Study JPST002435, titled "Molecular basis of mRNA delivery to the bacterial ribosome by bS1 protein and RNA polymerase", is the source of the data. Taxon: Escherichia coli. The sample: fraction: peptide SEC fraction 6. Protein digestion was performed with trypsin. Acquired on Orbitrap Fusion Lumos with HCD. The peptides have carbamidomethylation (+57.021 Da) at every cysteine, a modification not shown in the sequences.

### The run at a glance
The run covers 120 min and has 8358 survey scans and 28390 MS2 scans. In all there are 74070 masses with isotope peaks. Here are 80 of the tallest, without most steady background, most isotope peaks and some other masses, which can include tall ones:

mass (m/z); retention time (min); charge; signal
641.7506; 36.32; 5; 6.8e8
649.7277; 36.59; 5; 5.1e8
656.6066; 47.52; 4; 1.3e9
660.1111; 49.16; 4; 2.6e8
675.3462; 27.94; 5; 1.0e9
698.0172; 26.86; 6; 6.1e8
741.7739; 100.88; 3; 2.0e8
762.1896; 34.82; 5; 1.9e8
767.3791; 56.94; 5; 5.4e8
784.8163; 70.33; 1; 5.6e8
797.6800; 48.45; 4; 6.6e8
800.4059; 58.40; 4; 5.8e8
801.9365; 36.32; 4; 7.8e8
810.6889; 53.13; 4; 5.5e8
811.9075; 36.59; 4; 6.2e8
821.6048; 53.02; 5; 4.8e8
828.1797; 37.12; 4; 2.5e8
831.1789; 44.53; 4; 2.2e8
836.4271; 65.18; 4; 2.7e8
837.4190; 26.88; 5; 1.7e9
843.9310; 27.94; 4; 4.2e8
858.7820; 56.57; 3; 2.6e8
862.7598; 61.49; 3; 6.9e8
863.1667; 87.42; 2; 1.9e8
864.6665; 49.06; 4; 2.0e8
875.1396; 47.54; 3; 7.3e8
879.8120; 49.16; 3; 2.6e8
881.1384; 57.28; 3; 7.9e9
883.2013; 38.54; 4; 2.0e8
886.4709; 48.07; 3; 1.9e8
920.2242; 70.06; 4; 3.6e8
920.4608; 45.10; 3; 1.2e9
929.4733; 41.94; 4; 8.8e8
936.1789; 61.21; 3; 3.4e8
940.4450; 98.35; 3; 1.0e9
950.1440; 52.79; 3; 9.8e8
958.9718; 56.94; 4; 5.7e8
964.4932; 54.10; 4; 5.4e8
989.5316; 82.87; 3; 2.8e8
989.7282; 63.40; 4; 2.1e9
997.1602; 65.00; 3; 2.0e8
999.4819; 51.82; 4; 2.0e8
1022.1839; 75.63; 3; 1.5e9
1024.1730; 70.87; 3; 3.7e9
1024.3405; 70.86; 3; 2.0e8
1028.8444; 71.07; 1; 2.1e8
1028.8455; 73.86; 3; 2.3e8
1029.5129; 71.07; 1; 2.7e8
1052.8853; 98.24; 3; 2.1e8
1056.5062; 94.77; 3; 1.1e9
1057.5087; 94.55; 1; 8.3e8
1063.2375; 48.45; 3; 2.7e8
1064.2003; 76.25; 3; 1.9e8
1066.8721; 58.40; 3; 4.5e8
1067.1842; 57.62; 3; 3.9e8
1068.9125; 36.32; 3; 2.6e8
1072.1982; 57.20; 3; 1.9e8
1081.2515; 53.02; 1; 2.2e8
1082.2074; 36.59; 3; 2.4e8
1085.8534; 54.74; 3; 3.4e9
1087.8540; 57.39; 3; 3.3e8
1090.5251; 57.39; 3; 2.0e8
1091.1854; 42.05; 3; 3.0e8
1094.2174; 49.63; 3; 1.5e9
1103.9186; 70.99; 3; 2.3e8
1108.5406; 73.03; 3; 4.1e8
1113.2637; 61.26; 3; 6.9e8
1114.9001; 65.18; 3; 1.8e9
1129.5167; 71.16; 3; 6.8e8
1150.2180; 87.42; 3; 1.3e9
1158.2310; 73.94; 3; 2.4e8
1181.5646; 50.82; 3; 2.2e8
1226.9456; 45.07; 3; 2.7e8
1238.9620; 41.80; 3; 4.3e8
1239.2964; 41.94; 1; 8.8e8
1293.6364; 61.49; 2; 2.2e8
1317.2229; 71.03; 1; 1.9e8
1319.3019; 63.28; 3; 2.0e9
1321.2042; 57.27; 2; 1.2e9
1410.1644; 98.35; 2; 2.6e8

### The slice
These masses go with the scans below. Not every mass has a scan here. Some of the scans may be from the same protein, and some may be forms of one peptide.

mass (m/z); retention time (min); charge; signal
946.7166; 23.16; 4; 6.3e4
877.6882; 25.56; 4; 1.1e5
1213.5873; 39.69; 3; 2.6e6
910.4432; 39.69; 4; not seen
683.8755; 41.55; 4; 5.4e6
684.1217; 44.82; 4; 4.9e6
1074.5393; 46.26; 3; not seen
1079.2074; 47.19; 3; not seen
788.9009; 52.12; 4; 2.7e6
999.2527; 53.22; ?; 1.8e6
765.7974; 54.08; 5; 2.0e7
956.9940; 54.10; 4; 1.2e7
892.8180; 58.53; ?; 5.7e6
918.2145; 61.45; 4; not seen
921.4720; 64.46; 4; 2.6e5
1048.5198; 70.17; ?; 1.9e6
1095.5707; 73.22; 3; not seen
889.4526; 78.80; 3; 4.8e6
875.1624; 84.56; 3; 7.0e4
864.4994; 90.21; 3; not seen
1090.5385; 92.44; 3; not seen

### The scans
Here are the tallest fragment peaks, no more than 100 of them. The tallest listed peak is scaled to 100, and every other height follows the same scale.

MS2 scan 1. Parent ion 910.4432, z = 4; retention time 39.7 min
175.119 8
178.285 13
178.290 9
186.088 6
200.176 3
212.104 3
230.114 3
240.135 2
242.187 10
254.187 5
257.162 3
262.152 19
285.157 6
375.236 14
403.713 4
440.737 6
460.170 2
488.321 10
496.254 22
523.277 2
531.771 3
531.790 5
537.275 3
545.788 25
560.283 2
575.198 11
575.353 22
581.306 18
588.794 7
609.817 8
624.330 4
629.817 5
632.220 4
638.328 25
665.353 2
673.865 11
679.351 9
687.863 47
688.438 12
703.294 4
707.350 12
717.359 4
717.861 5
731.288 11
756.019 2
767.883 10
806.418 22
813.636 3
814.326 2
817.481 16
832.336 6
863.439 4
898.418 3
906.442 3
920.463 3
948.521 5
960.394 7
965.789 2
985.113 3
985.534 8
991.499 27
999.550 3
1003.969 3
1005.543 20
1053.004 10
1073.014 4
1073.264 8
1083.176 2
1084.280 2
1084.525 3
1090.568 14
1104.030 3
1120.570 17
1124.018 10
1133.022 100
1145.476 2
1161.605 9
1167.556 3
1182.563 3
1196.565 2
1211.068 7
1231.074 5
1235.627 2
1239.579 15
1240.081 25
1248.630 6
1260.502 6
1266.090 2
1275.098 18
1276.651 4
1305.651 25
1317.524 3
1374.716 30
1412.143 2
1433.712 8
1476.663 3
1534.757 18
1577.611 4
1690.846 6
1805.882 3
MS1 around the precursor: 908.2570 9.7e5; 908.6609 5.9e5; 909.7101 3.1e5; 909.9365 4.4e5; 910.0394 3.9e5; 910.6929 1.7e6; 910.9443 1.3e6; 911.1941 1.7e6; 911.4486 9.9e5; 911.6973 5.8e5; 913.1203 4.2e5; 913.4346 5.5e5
Sequences that fit:
#1 ALHEANAVGQVAGGVPAMCDGVTQGQDGMELSLLSR (confidence 0.99)
Annotated peaks: 175.12: y1, 262.15: y2, 375.24: y3, 488.32: y4, 575.35: y5, 688.44: y6, 817.48: y7, 948.52: y8, 1005.54: y9, 1120.57: y10, 1248.63: y11, 1305.65: y12, 1433.71: y13, 717.36: y13(2+), 1534.76: y14, 767.88: y14(2+), 1690.85: y16, 1805.88: y17, 1133.02: y21(2+), 1182.56: y22(2+), 1211.07: y23(2+), 1239.58: y24(2+), 1275.10: y25(2+), 707.35: b7, 806.42: b8, 403.71: b8(2+), 863.44: b9, 991.50: b10, 496.25: b10(2+), 1090.57: b11, 545.79: b11(2+), 1161.61: b12, 581.31: b12(2+), 609.82: b13(2+), 638.33: b14(2+), 1374.72: b15, 687.86: b15(2+), 1053.00: b22(2+), 1167.56: b24(2+), 1124.02: y21-18(2+), 1231.07: y24-17(2+), 1266.09: y25-18(2+), 537.28: b11-17(2+), 629.82: b14-17(2+), 679.35: b15-17(2+), 186.09: int. AN, 212.10: int. TQ-18, 230.11: int. TQ, 285.16: int. NAV, 460.17: int. PAMC, 575.20: int. PAMCD, 632.22: int. PAMCDG, 717.86: y13(2+) M+1, 1240.08: y24(2+) M+1

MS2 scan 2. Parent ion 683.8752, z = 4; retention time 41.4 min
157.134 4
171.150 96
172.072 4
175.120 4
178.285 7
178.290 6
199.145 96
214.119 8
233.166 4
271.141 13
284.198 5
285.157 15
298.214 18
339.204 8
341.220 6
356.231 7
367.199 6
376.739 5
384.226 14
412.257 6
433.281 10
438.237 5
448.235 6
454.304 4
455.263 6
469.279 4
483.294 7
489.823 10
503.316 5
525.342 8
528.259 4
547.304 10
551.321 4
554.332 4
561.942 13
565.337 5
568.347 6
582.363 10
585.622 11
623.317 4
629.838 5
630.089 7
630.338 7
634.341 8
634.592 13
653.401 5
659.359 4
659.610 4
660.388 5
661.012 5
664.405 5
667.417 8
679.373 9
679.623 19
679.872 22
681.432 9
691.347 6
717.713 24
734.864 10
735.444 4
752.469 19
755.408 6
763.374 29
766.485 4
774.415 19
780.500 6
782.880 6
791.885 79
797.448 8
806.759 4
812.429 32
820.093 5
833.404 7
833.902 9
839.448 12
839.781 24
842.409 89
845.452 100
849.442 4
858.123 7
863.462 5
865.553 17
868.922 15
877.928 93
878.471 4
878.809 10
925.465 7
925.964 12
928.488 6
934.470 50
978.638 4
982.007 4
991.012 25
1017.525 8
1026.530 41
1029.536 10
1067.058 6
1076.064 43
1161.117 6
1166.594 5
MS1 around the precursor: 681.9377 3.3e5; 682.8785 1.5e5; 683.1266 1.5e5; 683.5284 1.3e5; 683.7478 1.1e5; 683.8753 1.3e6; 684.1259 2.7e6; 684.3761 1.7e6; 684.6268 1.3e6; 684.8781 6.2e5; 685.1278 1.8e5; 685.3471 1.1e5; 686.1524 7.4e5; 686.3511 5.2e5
Sequences that fit:
#1 VVVNGIVALLATGGSTNHTMHLVAMAR (confidence 0.99)
Annotated peaks: 175.12: y1, 448.24: y4, 547.30: y5, 660.39: y6, 797.45: y7, 928.49: y8, 1029.54: y9, 1166.59: y10, 691.35: y12(2+), 734.86: y13(2+), 763.37: y14(2+), 791.89: y15(2+), 528.26: y15(3+), 842.41: y16(2+), 561.94: y16(3+), 877.93: y17(2+), 585.62: y17(3+), 934.47: y18(2+), 623.32: y18(3+), 991.01: y19(2+), 661.01: y19(3+), 1026.53: y20(2+), 1076.06: y21(2+), 717.71: y21(3+), 755.41: y22(3+), 1161.12: y23(2+), 774.42: y23(3+), 812.43: y24(3+), 845.45: y25(3+), 634.34: y25(4+), 878.47: y26(3+), 199.15: b2, 298.21: b3, 412.26: b4, 469.28: b5, 582.36: b6, 681.43: b7, 752.47: b8, 865.55: b9, 978.64: b10, 782.88: y15-18(2+), 833.40: y16-18(2+), 833.90: y16-17(2+), 868.92: y17-18(2+), 925.47: y18-18(2+), 925.96: y18-17(2+), 982.01: y19-18(2+), 1017.53: y20-18(2+), 1067.06: y21-18(2+), 565.34: b6-17, 664.41: b7-17, 735.44: b8-17, 171.15: a2, 679.37: parent-18(4+), 679.62: parent-17(4+), 172.07: int. NG, 214.12: int. VN, 271.14: int. VNG, 284.20: int. IVA, 285.16: int. NGI, 341.22: int. GIVA, 384.23: int. VNGI, 634.59: y25(4+) M+1, 679.87: parent-17(4+) M+1, 878.81: y26(3+) M+1

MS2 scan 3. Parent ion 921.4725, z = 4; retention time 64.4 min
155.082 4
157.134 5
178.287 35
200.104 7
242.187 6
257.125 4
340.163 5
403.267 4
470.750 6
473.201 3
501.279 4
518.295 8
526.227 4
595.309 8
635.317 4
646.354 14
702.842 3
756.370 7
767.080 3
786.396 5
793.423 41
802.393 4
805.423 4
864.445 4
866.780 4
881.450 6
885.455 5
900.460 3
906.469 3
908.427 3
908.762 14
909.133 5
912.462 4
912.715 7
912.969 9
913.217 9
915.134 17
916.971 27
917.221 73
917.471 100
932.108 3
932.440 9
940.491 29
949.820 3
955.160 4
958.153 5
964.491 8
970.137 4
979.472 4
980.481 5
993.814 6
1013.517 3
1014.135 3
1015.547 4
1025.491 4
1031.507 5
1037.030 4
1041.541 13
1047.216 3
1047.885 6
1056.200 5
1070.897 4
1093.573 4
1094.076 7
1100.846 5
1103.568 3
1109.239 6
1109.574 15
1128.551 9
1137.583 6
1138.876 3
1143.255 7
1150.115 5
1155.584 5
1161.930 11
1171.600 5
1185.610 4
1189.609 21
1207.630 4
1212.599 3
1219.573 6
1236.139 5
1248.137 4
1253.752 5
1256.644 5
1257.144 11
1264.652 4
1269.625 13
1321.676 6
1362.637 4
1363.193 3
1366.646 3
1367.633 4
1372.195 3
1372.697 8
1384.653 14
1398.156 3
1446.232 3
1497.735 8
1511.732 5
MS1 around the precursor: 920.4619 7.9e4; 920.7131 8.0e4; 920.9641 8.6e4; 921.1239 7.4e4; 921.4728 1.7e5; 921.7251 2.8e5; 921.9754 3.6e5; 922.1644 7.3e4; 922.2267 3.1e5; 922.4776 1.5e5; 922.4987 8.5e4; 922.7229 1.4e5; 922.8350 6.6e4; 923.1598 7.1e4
Sequences that fit:
#1 AGAGTDAAIDSLKPYLDKGDIIIDGGNTFFQDTIR[Methyl] (confidence 0.60)
#2 AGAGTDAAIDSLKPYLDKGDIIIDGGNTFFQD[Methyl]TIR (confidence 0.25)
#3 another sequence or form (confidence 0.15)
Localization is not certain.
Annotated peaks, assuming the first: 403.27: y3, 518.30: y4, 646.35: y5, 793.42: y6, 940.49: y7, 470.75: y7(2+), 1041.54: y8, 1155.58: y9, 1212.60: y10, 1269.63: y11, 635.32: y11(2+), 1384.65: y12, 1497.74: y13, 1256.64: y22(2+), 1047.22: y28(3+), 1070.90: y29(3+), 1109.24: y30(3+), 1161.93: y32(3+), 1185.61: y33(3+), 200.10: b3, 257.13: b4, 473.20: b6, 1171.60: b13, 980.48: b20(2+), 1037.03: b21(2+), 1093.57: b22(2+), 1150.12: b23(2+), 767.08: b23(3+), 1207.63: b24(2+), 805.42: b24(3+), 1236.14: b25(2+), 1264.65: b26(2+), 1321.68: b27(2+), 881.45: b27(3+), 1372.20: b28(2+), 915.13: b28(3+), 1366.65: y12-18, 1367.63: y12-17, 1248.14: y22-17(2+), 340.16: b5-18, 526.23: b7-18, 1025.49: b12-18, 885.46: b18-18(2+), 1363.19: b28-18(2+), 916.97: parent-18(4+), 917.22: parent-17(4+), 242.19: int. LK, 917.47: parent-17(4+) M+1, 1094.08: b22(2+) M+1, 1109.57: y30(3+) M+1, 1257.14: y22(2+) M+1, 1372.70: b28(2+) M+1

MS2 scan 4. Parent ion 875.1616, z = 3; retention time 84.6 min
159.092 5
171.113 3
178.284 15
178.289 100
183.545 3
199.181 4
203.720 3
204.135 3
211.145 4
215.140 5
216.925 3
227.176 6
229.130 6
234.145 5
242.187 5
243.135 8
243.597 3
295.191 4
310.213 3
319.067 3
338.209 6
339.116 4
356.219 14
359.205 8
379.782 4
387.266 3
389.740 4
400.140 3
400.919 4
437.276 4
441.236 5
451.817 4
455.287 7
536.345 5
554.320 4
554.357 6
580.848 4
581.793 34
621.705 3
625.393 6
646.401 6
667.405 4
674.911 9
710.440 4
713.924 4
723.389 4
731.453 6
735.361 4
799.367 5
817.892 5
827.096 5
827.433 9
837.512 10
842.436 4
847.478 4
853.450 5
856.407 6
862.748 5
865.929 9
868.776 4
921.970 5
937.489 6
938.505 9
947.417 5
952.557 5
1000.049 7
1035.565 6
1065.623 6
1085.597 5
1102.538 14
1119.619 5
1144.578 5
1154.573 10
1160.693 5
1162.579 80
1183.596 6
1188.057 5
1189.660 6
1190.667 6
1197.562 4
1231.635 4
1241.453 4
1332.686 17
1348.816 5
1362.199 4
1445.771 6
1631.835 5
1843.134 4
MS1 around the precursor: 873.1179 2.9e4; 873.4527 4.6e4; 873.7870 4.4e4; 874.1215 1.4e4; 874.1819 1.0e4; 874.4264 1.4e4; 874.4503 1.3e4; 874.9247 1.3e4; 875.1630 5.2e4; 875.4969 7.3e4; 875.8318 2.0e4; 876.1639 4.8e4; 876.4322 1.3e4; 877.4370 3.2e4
Sequences that fit: not identified

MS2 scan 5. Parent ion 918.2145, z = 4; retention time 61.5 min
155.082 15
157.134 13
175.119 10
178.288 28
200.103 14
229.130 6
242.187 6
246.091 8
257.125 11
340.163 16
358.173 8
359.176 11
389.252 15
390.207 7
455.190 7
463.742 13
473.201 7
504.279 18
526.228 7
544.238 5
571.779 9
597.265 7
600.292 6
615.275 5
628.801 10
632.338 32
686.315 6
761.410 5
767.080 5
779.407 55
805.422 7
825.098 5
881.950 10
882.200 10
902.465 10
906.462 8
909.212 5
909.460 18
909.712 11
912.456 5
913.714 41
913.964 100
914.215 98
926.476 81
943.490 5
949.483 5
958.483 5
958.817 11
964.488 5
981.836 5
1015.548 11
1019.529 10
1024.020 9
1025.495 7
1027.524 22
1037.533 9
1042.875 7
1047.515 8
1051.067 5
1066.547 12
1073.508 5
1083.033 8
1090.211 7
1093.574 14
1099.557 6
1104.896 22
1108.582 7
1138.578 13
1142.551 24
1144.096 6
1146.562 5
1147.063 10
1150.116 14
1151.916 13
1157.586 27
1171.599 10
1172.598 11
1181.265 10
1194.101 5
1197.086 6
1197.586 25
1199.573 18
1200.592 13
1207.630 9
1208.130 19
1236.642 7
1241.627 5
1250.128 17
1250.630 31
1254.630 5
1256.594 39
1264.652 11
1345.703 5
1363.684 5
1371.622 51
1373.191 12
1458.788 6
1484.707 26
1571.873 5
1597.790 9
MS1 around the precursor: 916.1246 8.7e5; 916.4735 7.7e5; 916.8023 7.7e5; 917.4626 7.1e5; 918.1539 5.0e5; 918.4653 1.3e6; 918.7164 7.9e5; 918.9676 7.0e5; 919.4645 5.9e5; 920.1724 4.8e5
Sequences that fit:
#1 AGAGTDAAIDSLKPYLDKGDIIIDGGN[Deamidated]TFFQDTIR (confidence 0.99)
Annotated peaks: 175.12: y1, 389.25: y3, 504.28: y4, 632.34: y5, 779.41: y6, 390.21: y6(2+), 926.48: y7, 463.74: y7(2+), 1027.52: y8, 1142.55: y9, 571.78: y9(2+), 1199.57: y10, 600.29: y10(2+), 1256.59: y11, 628.80: y11(2+), 1371.62: y12, 686.32: y12(2+), 1484.71: y13, 1597.79: y14, 1250.13: y22(2+), 1042.88: y28(3+), 1066.55: y29(3+), 1104.90: y30(3+), 1138.58: y31(3+), 1157.59: y32(3+), 1181.27: y33(3+), 200.10: b3, 257.13: b4, 358.17: b5, 473.20: b6, 544.24: b7, 615.28: b8, 1171.60: b13, 1093.57: b22(2+), 1150.12: b23(2+), 767.08: b23(3+), 1207.63: b24(2+), 805.42: b24(3+), 1264.65: b26(2+), 964.49: b29(3+), 340.16: b5-18, 455.19: b6-18, 526.23: b7-18, 597.27: b8-18, 1025.50: b12-18, 1363.68: b28-18(2+), 229.13: a4, 913.71: parent-18(4+), 913.96: parent-17(4+), 242.19: int. LK, 914.22: parent-17(4+) M+1, 1172.60: b13 M+1, 1208.13: b24(2+) M+1, 1250.63: y22(2+) M+1

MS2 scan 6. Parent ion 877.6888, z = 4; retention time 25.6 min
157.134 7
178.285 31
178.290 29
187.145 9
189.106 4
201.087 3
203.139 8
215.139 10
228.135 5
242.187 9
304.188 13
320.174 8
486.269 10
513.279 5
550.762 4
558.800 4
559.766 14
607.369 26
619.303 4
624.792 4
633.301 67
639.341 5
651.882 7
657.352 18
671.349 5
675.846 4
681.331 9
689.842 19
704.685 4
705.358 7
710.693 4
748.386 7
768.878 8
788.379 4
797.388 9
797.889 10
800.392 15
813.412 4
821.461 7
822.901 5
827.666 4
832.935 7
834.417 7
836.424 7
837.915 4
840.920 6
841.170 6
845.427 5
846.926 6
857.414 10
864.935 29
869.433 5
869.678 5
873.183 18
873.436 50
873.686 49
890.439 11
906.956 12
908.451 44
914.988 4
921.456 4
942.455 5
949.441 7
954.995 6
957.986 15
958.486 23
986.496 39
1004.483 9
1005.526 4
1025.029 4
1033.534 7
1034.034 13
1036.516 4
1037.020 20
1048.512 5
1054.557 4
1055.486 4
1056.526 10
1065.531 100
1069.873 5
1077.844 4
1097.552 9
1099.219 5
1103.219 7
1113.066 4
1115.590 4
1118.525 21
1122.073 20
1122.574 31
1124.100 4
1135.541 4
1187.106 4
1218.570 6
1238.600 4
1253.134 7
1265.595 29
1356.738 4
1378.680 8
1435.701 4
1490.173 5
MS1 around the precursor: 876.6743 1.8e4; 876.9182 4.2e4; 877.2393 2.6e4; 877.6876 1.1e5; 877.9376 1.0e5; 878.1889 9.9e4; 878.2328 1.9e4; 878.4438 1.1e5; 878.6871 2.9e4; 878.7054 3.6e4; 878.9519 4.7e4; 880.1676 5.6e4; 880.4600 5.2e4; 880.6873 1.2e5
Sequences that fit:
#1 NRELSAEGFNFIGTGVSGGEEGALKGPSIM[Oxidation]PGGQK (confidence 0.99)
Annotated peaks: 486.27: y5, 633.30: y6, 1115.59: y11, 1356.74: y14, 836.42: y17(2+), 864.94: y18(2+), 908.45: y19(2+), 957.99: y20(2+), 986.50: y21(2+), 1037.02: y22(2+), 1065.53: y23(2+), 710.69: y23(3+), 1122.07: y24(2+), 748.39: y24(3+), 513.28: b4, 671.35: b6, 800.39: b7, 857.41: b8, 1004.48: b9, 1118.53: b10, 559.77: b10(2+), 1265.60: b11, 1378.68: b12, 689.84: b12(2+), 1435.70: b13, 768.88: b14(2+), 797.39: b15(2+), 846.93: b16(2+), 890.44: b17(2+), 921.46: b28(3+), 832.94: y18-64(2+), 1033.53: y23-64(2+), 1056.53: y23-18(2+), 1113.07: y24-18(2+), 1187.11: y25-17(2+), 550.76: b10-18(2+), 624.79: b11-17(2+), 681.33: b12-17(2+), 788.38: b15-18(2+), 837.92: b16-18(2+), 873.18: parent-18(4+), 873.44: parent-17(4+), 201.09: int. AE, 242.19: int. LK, 797.89: b15(2+) M+1, 873.69: parent-17(4+) M+1, 958.49: y20(2+) M+1, 1034.03: y23-64(2+) M+1, 1122.57: y24(2+) M+1

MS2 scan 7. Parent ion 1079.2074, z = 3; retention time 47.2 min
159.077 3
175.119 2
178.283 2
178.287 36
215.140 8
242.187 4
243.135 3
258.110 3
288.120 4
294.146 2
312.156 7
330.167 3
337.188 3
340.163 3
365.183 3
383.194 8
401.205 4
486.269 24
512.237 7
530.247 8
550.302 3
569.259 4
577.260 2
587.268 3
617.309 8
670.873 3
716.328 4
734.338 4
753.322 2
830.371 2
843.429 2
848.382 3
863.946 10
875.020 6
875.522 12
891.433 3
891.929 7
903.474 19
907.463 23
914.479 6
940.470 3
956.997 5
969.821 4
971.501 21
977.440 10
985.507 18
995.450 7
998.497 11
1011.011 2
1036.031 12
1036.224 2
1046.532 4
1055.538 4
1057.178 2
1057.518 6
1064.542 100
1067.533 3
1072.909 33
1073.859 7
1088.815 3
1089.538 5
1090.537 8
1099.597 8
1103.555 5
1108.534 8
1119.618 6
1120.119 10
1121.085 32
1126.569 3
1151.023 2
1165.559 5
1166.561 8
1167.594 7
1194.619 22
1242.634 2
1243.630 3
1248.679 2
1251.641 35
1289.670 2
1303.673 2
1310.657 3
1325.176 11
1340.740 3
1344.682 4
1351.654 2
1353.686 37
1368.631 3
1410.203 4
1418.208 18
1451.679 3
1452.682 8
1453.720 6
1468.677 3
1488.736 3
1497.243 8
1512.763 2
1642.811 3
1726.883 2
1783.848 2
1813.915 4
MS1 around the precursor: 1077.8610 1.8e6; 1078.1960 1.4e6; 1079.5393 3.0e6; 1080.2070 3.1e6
Sequences that fit:
#1 ELSAEGFNFIGTGVSGGE[Methyl]EGALKGPSIMPGGQK (confidence 0.45)
#2 ELSAEGFNFIGTGVSGGEE[Methyl]GALKGPSIMPGGQK (confidence 0.45)
Localization is not certain.
Annotated peaks, assuming the first: 486.27: y5, 617.31: y6, 914.48: y9, 971.50: y10, 1099.60: y11, 550.30: y11(2+), 1340.74: y14, 670.87: y14(2+), 1726.88: y18, 863.95: y18(2+), 1813.92: y19, 907.46: y19(2+), 957.00: y20(2+), 985.51: y21(2+), 1036.03: y22(2+), 1064.54: y23(2+), 1121.09: y24(2+), 1194.62: y25(2+), 1251.64: y26(2+), 1325.18: y27(2+), 1353.69: y28(2+), 1418.21: y29(2+), 1453.72: y30(2+), 1497.24: y31(2+), 998.50: y31(3+), 243.14: b2, 330.17: b3, 401.21: b4, 530.25: b5, 587.27: b6, 734.34: b7, 848.38: b8, 995.45: b9, 1108.53: b10, 1165.56: b11, 1055.54: y23-18(2+), 1242.63: y26-18(2+), 1344.68: y28-18(2+), 1488.74: y31-17(2+), 312.16: b3-18, 383.19: b4-18, 512.24: b5-18, 569.26: b6-18, 716.33: b7-18, 830.37: b8-18, 977.44: b9-18, 215.14: a2, 159.08: int. SA, 242.19: int. LK, 258.11: int. AEG, 288.12: int. SAE, 340.16: int. PGGQ

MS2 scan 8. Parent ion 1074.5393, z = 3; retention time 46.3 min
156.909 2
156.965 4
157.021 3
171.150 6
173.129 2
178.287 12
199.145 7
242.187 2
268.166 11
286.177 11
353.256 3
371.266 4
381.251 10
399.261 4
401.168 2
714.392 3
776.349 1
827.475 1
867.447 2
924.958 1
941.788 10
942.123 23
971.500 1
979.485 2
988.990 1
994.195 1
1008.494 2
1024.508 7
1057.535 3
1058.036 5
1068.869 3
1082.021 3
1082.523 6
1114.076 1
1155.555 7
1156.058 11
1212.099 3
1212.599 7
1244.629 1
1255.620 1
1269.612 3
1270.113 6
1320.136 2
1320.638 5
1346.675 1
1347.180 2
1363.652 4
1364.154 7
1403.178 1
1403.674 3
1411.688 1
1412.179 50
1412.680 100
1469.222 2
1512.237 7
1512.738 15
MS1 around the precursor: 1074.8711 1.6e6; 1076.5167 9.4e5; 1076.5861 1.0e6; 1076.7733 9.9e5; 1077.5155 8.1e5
Sequences that fit:
#1 ELSAEGFNFIGTGVSGGEEGALKGPSIMPGGQK (confidence 0.60)
#2 another sequence or form (confidence 0.40)
Annotated peaks: 971.50: y10, 1057.54: y23(2+), 1114.08: y24(2+), 1244.63: y26(2+), 1346.68: y28(2+), 1058.04: y23(2+) M+1, 1347.18: y28(2+) M+1

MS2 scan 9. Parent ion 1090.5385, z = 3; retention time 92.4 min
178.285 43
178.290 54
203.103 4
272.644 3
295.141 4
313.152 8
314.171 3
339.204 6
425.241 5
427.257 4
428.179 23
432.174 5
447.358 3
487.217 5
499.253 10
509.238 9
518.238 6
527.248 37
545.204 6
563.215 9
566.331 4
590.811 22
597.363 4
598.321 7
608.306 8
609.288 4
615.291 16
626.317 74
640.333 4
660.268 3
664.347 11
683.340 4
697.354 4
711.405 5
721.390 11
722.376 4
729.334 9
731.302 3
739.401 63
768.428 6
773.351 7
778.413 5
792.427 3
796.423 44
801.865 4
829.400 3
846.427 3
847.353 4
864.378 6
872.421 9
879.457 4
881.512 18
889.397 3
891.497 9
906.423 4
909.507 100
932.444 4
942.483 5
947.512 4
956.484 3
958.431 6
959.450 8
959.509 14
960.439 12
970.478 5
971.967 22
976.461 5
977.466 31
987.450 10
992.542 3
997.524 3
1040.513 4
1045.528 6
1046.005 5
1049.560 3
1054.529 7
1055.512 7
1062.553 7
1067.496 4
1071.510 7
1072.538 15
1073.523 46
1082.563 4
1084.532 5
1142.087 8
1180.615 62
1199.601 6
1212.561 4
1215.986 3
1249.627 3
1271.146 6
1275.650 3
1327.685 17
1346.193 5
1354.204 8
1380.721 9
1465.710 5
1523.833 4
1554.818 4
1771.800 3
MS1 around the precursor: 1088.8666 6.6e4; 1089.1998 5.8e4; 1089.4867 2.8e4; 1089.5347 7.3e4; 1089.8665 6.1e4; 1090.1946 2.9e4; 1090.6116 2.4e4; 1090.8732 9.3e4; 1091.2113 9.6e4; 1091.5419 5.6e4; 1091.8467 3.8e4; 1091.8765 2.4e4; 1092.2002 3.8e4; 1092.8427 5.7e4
Sequences that fit:
#1 TTNDMPIVDPQGFDALNLFPLQINPHFTN (confidence 0.99)
Annotated peaks: 518.24: y4, 615.29: y5, 729.33: y6, 970.48: y8, 1180.62: y10, 590.81: y10(2+), 1327.69: y11, 664.35: y11(2+), 1554.82: y13, 1142.09: y20(2+), 1199.60: y21(2+), 1354.20: y24(2+), 203.10: b2, 432.17: b4, 563.22: b5, 660.27: b6, 773.35: b7, 872.42: b8, 987.45: b9, 1212.56: b11, 545.20: b5-18, 959.45: a9, 1084.53: parent-18(3+), 339.20: int. PLQ, 425.24: int. PIVD, 566.33: int. PLQIN

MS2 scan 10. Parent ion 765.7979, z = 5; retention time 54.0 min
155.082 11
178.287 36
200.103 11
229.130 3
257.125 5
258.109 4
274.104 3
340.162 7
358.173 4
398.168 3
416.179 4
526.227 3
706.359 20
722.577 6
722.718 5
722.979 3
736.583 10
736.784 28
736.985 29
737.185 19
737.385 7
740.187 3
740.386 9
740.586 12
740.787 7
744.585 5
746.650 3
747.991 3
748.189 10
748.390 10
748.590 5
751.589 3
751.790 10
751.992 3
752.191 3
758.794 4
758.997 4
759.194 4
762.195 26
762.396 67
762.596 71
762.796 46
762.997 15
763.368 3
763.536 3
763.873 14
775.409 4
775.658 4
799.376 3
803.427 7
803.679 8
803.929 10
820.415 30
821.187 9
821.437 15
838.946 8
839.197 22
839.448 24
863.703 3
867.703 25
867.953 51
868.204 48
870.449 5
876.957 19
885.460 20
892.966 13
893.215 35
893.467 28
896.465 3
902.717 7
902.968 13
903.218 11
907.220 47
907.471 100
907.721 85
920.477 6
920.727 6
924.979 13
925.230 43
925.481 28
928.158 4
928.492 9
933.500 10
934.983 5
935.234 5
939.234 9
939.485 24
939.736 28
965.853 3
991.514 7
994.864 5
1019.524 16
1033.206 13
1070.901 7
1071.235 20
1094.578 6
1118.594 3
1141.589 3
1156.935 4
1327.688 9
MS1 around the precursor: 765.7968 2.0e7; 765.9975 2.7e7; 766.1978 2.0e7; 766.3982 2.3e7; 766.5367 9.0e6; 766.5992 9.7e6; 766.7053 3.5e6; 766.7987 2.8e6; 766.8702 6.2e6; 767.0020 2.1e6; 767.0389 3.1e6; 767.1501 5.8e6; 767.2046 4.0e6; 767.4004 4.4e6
Relative to scan 5, the neutral mass is about 155.12 Da heavier. Recurring here: that scan's b3, b4 and b5. Shifted by that mass, divided by the ion's charge: that scan's y11(2+) to 706.36 (y12(2+) here), y12(2+) to 763.87 (y13(2+) here), y22(2+) to 1327.69 (y23(2+) here), y28(3+) to 1094.58 (y29(3+) here).
Sequences that fit:
#1 AGAGTDAAIDSLKPYLDKGDIIIDGGNTFFQDTIRR (confidence 0.90)
Annotated peaks: 706.36: y12(2+), 763.87: y13(2+), 820.42: y14(2+), 876.96: y15(2+), 933.50: y16(2+), 1019.52: y18(2+), 722.72: y19(3+), 1327.69: y23(2+), 885.46: y23(3+), 928.16: y24(3+), 965.85: y25(3+), 994.86: y26(3+), 1033.21: y27(3+), 1070.90: y28(3+), 1094.58: y29(3+), 740.19: y34(5+), 751.59: y35(5+), 200.10: b3, 257.13: b4, 358.17: b5, 867.95: y15-18(2+), 924.98: y16-17(2+), 340.16: b5-18, 526.23: b7-18, 229.13: a4, 762.20: parent-18(5+), 762.40: parent-17(5+), 258.11: int. DAA, 274.10: int. GTD, 416.18: int. DKGD, 740.39: y34(5+) M+1, 740.59: y34(5+) M+2, 740.79: y34(5+) M+3, 751.79: y35(5+) M+1, 751.99: y35(5+) M+2, 752.19: y35(5+) M+3, 762.60: parent-17(5+) M+1, 762.80: parent-17(5+) M+2, 763.00: parent-17(5+) M+3, 925.48: y16-17(2+) M+1, 928.49: y24(3+) M+1, 1071.24: y28(3+) M+1

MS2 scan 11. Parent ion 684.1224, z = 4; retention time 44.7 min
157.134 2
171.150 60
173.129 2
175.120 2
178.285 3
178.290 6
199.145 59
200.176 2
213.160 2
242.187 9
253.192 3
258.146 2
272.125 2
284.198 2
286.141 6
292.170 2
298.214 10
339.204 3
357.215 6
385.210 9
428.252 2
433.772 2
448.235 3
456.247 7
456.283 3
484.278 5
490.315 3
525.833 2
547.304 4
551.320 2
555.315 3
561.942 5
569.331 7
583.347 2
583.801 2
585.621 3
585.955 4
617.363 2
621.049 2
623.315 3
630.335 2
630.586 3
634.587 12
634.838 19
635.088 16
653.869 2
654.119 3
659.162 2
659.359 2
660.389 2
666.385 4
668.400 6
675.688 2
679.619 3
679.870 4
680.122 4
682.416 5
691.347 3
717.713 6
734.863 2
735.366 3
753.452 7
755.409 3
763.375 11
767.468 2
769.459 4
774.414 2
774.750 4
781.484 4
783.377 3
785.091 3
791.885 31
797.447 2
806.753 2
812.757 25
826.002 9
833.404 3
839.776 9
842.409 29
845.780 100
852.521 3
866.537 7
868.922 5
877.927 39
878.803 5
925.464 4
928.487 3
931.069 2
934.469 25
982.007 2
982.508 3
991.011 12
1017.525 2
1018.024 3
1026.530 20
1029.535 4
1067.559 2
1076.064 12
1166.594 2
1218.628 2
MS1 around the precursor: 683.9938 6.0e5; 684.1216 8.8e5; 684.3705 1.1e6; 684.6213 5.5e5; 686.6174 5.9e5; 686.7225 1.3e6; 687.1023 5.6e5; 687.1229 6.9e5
Compared with scan 2, this peptide measures about 0.99 Da heavier. Recurring here: scan 2's y18(2+), y18(3+), y19(2+), y20(2+), y21(2+), y21(3+), y22(3+) and y23(3+). Shifted by that mass, divided by the ion's charge: that scan's b6 to 583.35, b7 to 682.42, b8 to 753.45, b9 to 866.54, y24(3+) to 812.76.
Sequences that fit:
#1 VVVN[Deamidated]GIVALLATGGSTNHTMHLVAMAR (confidence 0.95)
Annotated peaks: 175.12: y1, 448.24: y4, 547.30: y5, 660.39: y6, 797.45: y7, 928.49: y8, 1029.54: y9, 1166.59: y10, 583.80: y10(2+), 691.35: y12(2+), 734.86: y13(2+), 763.38: y14(2+), 791.89: y15(2+), 842.41: y16(2+), 561.94: y16(3+), 877.93: y17(2+), 585.62: y17(3+), 934.47: y18(2+), 623.32: y18(3+), 991.01: y19(2+), 1026.53: y20(2+), 1076.06: y21(2+), 717.71: y21(3+), 755.41: y22(3+), 774.41: y23(3+), 1218.63: y24(2+), 812.76: y24(3+), 845.78: y25(3+), 634.59: y25(4+), 878.80: y26(3+), 659.36: y26(4+), 199.15: b2, 298.21: b3, 583.35: b6, 682.42: b7, 753.45: b8, 866.54: b9, 783.38: y15-17(2+), 833.40: y16-18(2+), 868.92: y17-18(2+), 925.46: y18-18(2+), 982.01: y19-18(2+), 982.51: y19-17(2+), 1017.53: y20-18(2+), 1018.02: y20-17(2+), 1067.56: y21-17(2+), 171.15: a2, 679.62: parent-18(4+), 679.87: parent-17(4+), 213.16: int. IV, 272.13: int. VN[Deamidated]G, 284.20: int. IVA, 286.14: int. N[Deamidated]GI, 385.21: int. VN[Deamidated]GI, 585.96: y17(3+) M+1, 634.84: y25(4+) M+1, 635.09: y25(4+) M+2, 680.12: parent-17(4+) M+1, 735.37: y13(2+) M+1, 774.75: y23(3+) M+1

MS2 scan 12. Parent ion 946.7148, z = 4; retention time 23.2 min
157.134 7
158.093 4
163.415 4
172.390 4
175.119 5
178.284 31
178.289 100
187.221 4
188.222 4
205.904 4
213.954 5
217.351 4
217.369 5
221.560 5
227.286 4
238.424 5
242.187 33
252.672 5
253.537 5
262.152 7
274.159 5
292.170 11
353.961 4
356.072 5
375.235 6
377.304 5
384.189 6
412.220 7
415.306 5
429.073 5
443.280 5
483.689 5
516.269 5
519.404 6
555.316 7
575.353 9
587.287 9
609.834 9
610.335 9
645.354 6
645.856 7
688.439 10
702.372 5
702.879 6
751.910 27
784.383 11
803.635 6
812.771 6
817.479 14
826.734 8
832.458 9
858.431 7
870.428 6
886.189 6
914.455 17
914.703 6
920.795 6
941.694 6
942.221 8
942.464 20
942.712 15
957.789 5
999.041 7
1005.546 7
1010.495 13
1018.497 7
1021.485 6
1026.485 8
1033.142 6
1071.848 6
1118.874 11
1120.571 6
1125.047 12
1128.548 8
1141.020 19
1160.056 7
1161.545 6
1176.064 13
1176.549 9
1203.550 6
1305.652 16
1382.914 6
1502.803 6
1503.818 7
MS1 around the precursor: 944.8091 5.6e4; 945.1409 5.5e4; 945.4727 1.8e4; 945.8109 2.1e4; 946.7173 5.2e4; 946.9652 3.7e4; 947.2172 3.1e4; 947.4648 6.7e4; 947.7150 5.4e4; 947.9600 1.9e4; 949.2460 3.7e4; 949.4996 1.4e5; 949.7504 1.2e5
Sequences that fit:
#1 KALHEANAVGQVAGGVPAM[Oxidation]CDGVTQGQDGMELSLLSR picked at isotope +1 (confidence 0.85)
#2 another sequence or form (confidence 0.15)
Annotated peaks: 175.12: y1, 262.15: y2, 375.24: y3, 575.35: y5, 688.44: y6, 817.48: y7, 1005.55: y9, 1120.57: y10, 1305.65: y12, 1141.02: y21(2+), 609.83: b12(2+), 645.35: b13(2+), 702.37: b15(2+), 1502.80: b16, 751.91: b16(2+), 1125.05: b23(2+), 826.73: b25(3+), 158.09: y1-17, 610.34: b12(2+) M+1, 645.86: b13(2+) M+1, 702.88: b15(2+) M+1, 1503.82: b16 M+1

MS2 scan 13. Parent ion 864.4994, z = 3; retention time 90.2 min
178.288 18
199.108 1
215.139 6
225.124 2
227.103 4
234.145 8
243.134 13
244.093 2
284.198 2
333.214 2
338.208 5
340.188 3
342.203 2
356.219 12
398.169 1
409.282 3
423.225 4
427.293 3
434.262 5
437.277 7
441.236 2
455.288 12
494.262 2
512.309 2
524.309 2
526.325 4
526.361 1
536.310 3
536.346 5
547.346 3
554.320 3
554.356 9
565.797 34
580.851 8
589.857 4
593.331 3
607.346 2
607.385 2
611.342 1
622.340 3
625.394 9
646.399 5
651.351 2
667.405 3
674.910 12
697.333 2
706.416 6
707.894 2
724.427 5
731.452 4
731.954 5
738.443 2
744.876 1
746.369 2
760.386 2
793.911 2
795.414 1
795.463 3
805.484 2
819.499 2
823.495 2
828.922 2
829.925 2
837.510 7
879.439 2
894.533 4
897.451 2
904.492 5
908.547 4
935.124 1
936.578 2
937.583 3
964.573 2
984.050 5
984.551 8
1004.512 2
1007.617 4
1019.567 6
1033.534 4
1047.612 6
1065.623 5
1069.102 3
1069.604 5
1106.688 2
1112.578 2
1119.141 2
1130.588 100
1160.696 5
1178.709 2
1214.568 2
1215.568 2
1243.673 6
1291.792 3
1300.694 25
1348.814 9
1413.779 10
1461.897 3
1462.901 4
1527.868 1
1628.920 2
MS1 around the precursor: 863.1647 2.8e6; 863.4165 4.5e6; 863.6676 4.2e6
Sequences that fit:
#1 ELLVVAPELTIIGLPEGNWITVSK (confidence 0.99)
Annotated peaks: 234.15: y2, 333.21: y3, 434.26: y4, 547.35: y5, 904.49: y8, 1033.53: y9, 1130.59: y10, 565.80: y10(2+), 1243.67: y11, 622.34: y11(2+), 1300.69: y12, 1413.78: y13, 984.05: y18(2+), 1019.57: y19(2+), 1069.10: y20(2+), 243.13: b2, 356.22: b3, 455.29: b4, 554.36: b5, 625.39: b6, 964.57: b9, 1065.62: b10, 1178.71: b11, 1291.79: b12, 1348.81: b13, 1461.90: b14, 1112.58: y10-18, 225.12: b2-18, 338.21: b3-18, 437.28: b4-18, 536.35: b5-18, 607.39: b6-18, 1047.61: b10-18, 1160.70: b11-18, 215.14: a2, 427.29: a4, 526.36: a5, 936.58: a9, 199.11: int. PE-28, 227.10: int. PE, 284.20: int. IIG, 340.19: int. PEL, 398.17: int. PEGN, 441.24: int. PELT, 554.32: int. PELTI, 667.41: int. PELTII, 697.33: int. PEGNWI, 984.55: y18(2+) M+1, 1069.60: y20(2+) M+1, 1462.90: b14 M+1

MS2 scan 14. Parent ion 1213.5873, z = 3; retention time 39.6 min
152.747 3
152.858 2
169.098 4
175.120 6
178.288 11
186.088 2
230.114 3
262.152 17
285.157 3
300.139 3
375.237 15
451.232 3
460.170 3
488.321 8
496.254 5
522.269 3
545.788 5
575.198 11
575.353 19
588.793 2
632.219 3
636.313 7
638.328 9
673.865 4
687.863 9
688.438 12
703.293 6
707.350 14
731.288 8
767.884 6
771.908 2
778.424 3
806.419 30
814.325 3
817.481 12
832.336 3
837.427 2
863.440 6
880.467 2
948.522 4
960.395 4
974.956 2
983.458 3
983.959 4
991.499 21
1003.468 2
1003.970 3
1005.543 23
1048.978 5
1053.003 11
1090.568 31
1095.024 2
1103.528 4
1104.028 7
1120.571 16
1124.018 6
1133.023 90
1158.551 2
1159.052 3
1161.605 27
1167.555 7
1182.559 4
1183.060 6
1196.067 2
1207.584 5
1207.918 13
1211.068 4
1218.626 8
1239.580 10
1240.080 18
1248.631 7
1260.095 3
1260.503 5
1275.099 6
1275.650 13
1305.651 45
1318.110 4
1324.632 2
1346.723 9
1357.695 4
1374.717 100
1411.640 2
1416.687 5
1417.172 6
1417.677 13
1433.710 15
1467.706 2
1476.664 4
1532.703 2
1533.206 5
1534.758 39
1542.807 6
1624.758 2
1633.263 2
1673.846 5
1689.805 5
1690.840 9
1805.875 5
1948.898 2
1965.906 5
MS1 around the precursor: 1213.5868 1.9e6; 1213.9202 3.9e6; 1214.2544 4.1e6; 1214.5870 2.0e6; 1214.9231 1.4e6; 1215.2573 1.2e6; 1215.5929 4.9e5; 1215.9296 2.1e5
The same neutral mass as scan 1, in a different charge state and at about the same time. Recurring here: that scan's y14(2+), y16, y17, y21(2+), y22(2+), y23(2+), y24(2+) and y25(2+).
Sequences that fit:
#1 ALHEANAVGQVAGGVPAMCDGVTQGQDGMELSLLSR (confidence 0.99)
Annotated peaks: 175.12: y1, 262.15: y2, 375.24: y3, 488.32: y4, 575.35: y5, 688.44: y6, 817.48: y7, 948.52: y8, 1005.54: y9, 1120.57: y10, 1248.63: y11, 1305.65: y12, 1433.71: y13, 1534.76: y14, 767.88: y14(2+), 1690.84: y16, 1805.88: y17, 1965.91: y18, 983.46: y18(2+), 1048.98: y19(2+), 1133.02: y21(2+), 1182.56: y22(2+), 1211.07: y23(2+), 1239.58: y24(2+), 1275.10: y25(2+), 1324.63: y26(2+), 1417.17: y28(2+), 451.23: b4, 522.27: b5, 636.31: b6, 707.35: b7, 806.42: b8, 863.44: b9, 991.50: b10, 496.25: b10(2+), 1090.57: b11, 545.79: b11(2+), 1161.61: b12, 1218.63: b13, 1275.65: b14, 638.33: b14(2+), 1374.72: b15, 687.86: b15(2+), 1542.81: b17, 771.91: b17(2+), 1673.85: b18, 837.43: b18(2+), 1948.90: b20, 974.96: b20(2+), 1003.47: b21(2+), 1053.00: b22(2+), 1103.53: b23(2+), 1167.56: b24(2+), 1196.07: b25(2+), 1260.10: b26(2+), 1411.64: b29(2+), 1532.70: b31(2+), 1416.69: y13-17, 1124.02: y21-18(2+), 1357.70: b15-17, 1158.55: b24-18(2+), 1159.05: b24-17(2+), 778.42: a8, 1346.72: a15, 1207.58: parent-18(3+), 1207.92: parent-17(3+), 169.10: int. PA, 186.09: int. AN, 230.11: int. TQ, 285.16: int. NAV, 300.14: int. PAM, 460.17: int. PAMC, 575.20: int. PAMCD, 632.22: int. PAMCDG, 983.96: y18(2+) M+1, 1003.97: b21(2+) M+1, 1104.03: b23(2+) M+1, 1183.06: y22(2+) M+1, 1240.08: y24(2+) M+1, 1417.68: y28(2+) M+1, 1533.21: b31(2+) M+1

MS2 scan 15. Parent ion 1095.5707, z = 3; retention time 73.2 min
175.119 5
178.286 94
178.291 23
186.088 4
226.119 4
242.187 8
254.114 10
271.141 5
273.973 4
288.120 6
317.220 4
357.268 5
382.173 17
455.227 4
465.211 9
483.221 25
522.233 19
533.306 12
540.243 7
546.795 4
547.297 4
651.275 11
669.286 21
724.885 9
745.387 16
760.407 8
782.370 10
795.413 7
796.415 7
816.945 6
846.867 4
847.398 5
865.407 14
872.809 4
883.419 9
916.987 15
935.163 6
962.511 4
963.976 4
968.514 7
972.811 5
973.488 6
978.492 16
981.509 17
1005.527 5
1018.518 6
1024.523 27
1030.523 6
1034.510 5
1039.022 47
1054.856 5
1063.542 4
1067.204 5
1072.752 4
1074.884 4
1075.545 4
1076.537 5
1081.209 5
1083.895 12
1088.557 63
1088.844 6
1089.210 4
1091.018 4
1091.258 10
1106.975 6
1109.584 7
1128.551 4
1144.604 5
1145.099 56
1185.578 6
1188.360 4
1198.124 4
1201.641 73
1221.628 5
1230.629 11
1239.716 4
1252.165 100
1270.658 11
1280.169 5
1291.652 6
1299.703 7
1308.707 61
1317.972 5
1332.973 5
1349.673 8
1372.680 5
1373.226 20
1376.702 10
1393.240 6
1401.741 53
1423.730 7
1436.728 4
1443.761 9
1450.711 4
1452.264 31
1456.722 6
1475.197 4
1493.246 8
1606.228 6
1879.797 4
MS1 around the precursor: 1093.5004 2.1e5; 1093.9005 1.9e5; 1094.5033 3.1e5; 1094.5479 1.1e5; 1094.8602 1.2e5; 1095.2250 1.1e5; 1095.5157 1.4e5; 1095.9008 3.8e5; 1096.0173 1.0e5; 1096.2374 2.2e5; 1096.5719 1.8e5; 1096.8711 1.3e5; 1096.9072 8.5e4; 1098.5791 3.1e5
Sequences that fit:
#1 VN[Ammonia-loss]GQTGELTLLVDEAELAAREPHIPDLSASR (confidence 0.45)
#2 VNGQ[Ammonia-loss]TGELTLLVDEAELAAREPHIPDLSASR (confidence 0.25)
#3 another sequence or form (confidence 0.30)
Localization is not certain.
Annotated peaks, assuming the first: 175.12: y1, 533.31: y5, 745.39: y7, 546.80: y10(2+), 1221.63: y11, 724.89: y13(2+), 760.41: y14(2+), 816.95: y15(2+), 916.99: y17(2+), 981.51: y18(2+), 1039.02: y19(2+), 1088.56: y20(2+), 1145.10: y21(2+), 1201.64: y22(2+), 1252.17: y23(2+), 1308.71: y24(2+), 1373.23: y25(2+), 1401.74: y26(2+), 1452.26: y27(2+), 254.11: b3, 382.17: b4, 483.22: b5, 540.24: b6, 669.29: b7, 782.37: b8, 883.42: b9, 1109.58: b11, 1270.66: b24(2+), 1376.70: b26(2+), 1299.70: y24-18(2+), 1443.76: y27-17(2+), 465.21: b5-18, 522.23: b6-18, 651.28: b7-18, 865.41: b9-18, 978.49: b10-18, 226.12: a3, 455.23: a5, 186.09: int. GQ, 288.12: int. TGE, 547.30: y10(2+) M+1

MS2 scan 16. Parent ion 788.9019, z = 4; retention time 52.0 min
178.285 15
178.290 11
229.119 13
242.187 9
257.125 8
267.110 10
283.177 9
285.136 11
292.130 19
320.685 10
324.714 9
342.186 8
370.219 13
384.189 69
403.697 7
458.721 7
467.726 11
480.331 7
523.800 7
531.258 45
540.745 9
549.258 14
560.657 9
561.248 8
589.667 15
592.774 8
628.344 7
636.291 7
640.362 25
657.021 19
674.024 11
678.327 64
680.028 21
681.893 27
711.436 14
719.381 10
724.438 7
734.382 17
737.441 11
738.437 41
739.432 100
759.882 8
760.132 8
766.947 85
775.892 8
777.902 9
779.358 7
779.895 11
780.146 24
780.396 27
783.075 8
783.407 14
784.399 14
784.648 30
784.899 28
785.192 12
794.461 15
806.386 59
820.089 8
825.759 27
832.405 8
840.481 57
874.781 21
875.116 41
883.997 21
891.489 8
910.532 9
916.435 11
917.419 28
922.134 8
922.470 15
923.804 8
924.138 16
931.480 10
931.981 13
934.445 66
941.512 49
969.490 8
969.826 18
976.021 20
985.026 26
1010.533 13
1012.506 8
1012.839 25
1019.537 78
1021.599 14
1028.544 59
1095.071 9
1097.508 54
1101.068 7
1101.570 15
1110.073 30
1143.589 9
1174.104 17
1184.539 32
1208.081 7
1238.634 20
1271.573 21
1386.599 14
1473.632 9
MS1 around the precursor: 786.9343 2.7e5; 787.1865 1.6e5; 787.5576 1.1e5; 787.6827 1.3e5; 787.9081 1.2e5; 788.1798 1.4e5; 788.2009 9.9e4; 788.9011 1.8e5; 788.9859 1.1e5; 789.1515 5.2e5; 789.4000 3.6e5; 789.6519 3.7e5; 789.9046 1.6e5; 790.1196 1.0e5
Sequences that fit:
#1 RPLLCVPGKPMLLGFSDSSYQQFFHEV (confidence 0.99)
Annotated peaks: 384.19: y3, 531.26: y4, 678.33: y5, 806.39: y6, 403.70: y6(2+), 934.45: y7, 467.73: y7(2+), 1097.51: y8, 549.26: y8(2+), 1184.54: y9, 592.77: y9(2+), 1271.57: y10, 636.29: y10(2+), 1386.60: y11, 1473.63: y12, 480.33: b4, 640.36: b5, 320.69: b5(2+), 739.43: b6, 370.22: b6(2+), 1021.60: b9, 681.89: b12(2+), 738.44: b13(2+), 766.95: b14(2+), 840.48: b15(2+), 560.66: b15(3+), 884.00: b16(2+), 589.67: b16(3+), 941.51: b17(2+), 985.03: b18(2+), 657.02: b18(3+), 1028.54: b19(2+), 1110.07: b20(2+), 1174.10: b21(2+), 783.08: b21(3+), 825.76: b22(3+), 874.78: b23(3+), 923.80: b24(3+), 969.49: b25(3+), 1012.51: b26(3+), 229.12: y2-18, 257.13: y4-18(2+), 916.44: y7-18, 917.42: y7-17, 458.72: y7-18(2+), 540.75: y8-17(2+), 976.02: b18-18(2+), 1019.54: b19-18(2+), 1101.07: b20-18(2+), 1101.57: b20-17(2+), 711.44: a6, 784.40: parent-18(4+), 784.65: parent-17(4+), 267.11: int. HE, 283.18: int. PGK, 285.14: int. FH, 292.13: int. YQ, 342.19: int. PML, 561.25: int. FFHE, 783.41: b21(3+) M+1, 784.90: parent-17(4+) M+1, 875.12: b23(3+) M+1, 924.14: b24(3+) M+1, 969.83: b25(3+) M+1, 1012.84: b26(3+) M+1

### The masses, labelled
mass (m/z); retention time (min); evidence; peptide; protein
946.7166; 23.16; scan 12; KALHEANAVGQVAGGVPAM[Oxidation]CDGVTQGQDGMELSLLSR picked at isotope +1; edd
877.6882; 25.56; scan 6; NRELSAEGFNFIGTGVSGGEEGALKGPSIM[Oxidation]PGGQK; gnd
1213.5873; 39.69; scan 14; ALHEANAVGQVAGGVPAMCDGVTQGQDGMELSLLSR; edd
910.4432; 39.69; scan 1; ALHEANAVGQVAGGVPAMCDGVTQGQDGMELSLLSR; edd
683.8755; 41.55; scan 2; VVVNGIVALLATGGSTNHTMHLVAMAR; edd
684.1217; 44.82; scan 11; VVVN[Deamidated]GIVALLATGGSTNHTMHLVAMAR; edd
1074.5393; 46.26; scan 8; ELSAEGFNFIGTGVSGGEEGALKGPSIMPGGQK (uncertain); gnd, if the peptide is right
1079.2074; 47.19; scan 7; ELSAEGFNFIGTGVSGGE[Methyl]EGALKGPSIMPGGQK (site uncertain); gnd
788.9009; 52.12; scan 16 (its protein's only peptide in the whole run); RPLLCVPGKPMLLGFSDSSYQQFFHEV; yffB (rests on one peptide)
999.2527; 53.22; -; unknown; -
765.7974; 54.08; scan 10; AGAGTDAAIDSLKPYLDKGDIIIDGGNTFFQDTIRR; gnd
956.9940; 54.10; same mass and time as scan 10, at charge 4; AGAGTDAAIDSLKPYLDKGDIIIDGGNTFFQDTIRR; gnd
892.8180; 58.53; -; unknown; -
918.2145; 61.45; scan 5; AGAGTDAAIDSLKPYLDKGDIIIDGGN[Deamidated]TFFQDTIR; gnd
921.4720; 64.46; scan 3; AGAGTDAAIDSLKPYLDKGDIIIDGGNTFFQDTIR[Methyl] (site uncertain); gnd
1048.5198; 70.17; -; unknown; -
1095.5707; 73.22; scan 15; VN[Ammonia-loss]GQTGELTLLVDEAELAAREPHIPDLSASR (only a guess); edd, if the peptide is right
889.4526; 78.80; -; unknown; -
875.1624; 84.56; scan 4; unknown; -
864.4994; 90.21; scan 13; ELLVVAPELTIIGLPEGNWITVSK; pepE
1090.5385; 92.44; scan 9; TTNDMPIVDPQGFDALNLFPLQINPHFTN; pepE

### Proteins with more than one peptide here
- Scans 1, 2, 11, 12 and 14: 3 peptides of Phosphogluconate dehydratase (edd, P0ADF7). These scans cover residues 93-129 and 286-312 of its 603 residues. Scan 15 may belong here too.
- Scans 3, 5, 6, 7 and 10: 4 peptides of 6-phosphogluconate dehydrogenase, decarboxylating (gnd, P00350). These scans cover residues 76-146 of its 468 residues. Scan 8 may belong here too.
- Scans 9 and 13: 2 peptides of Peptidase E (pepE, P0A7C7). These scans cover residues 132-160 and 177-200 of its 229 residues.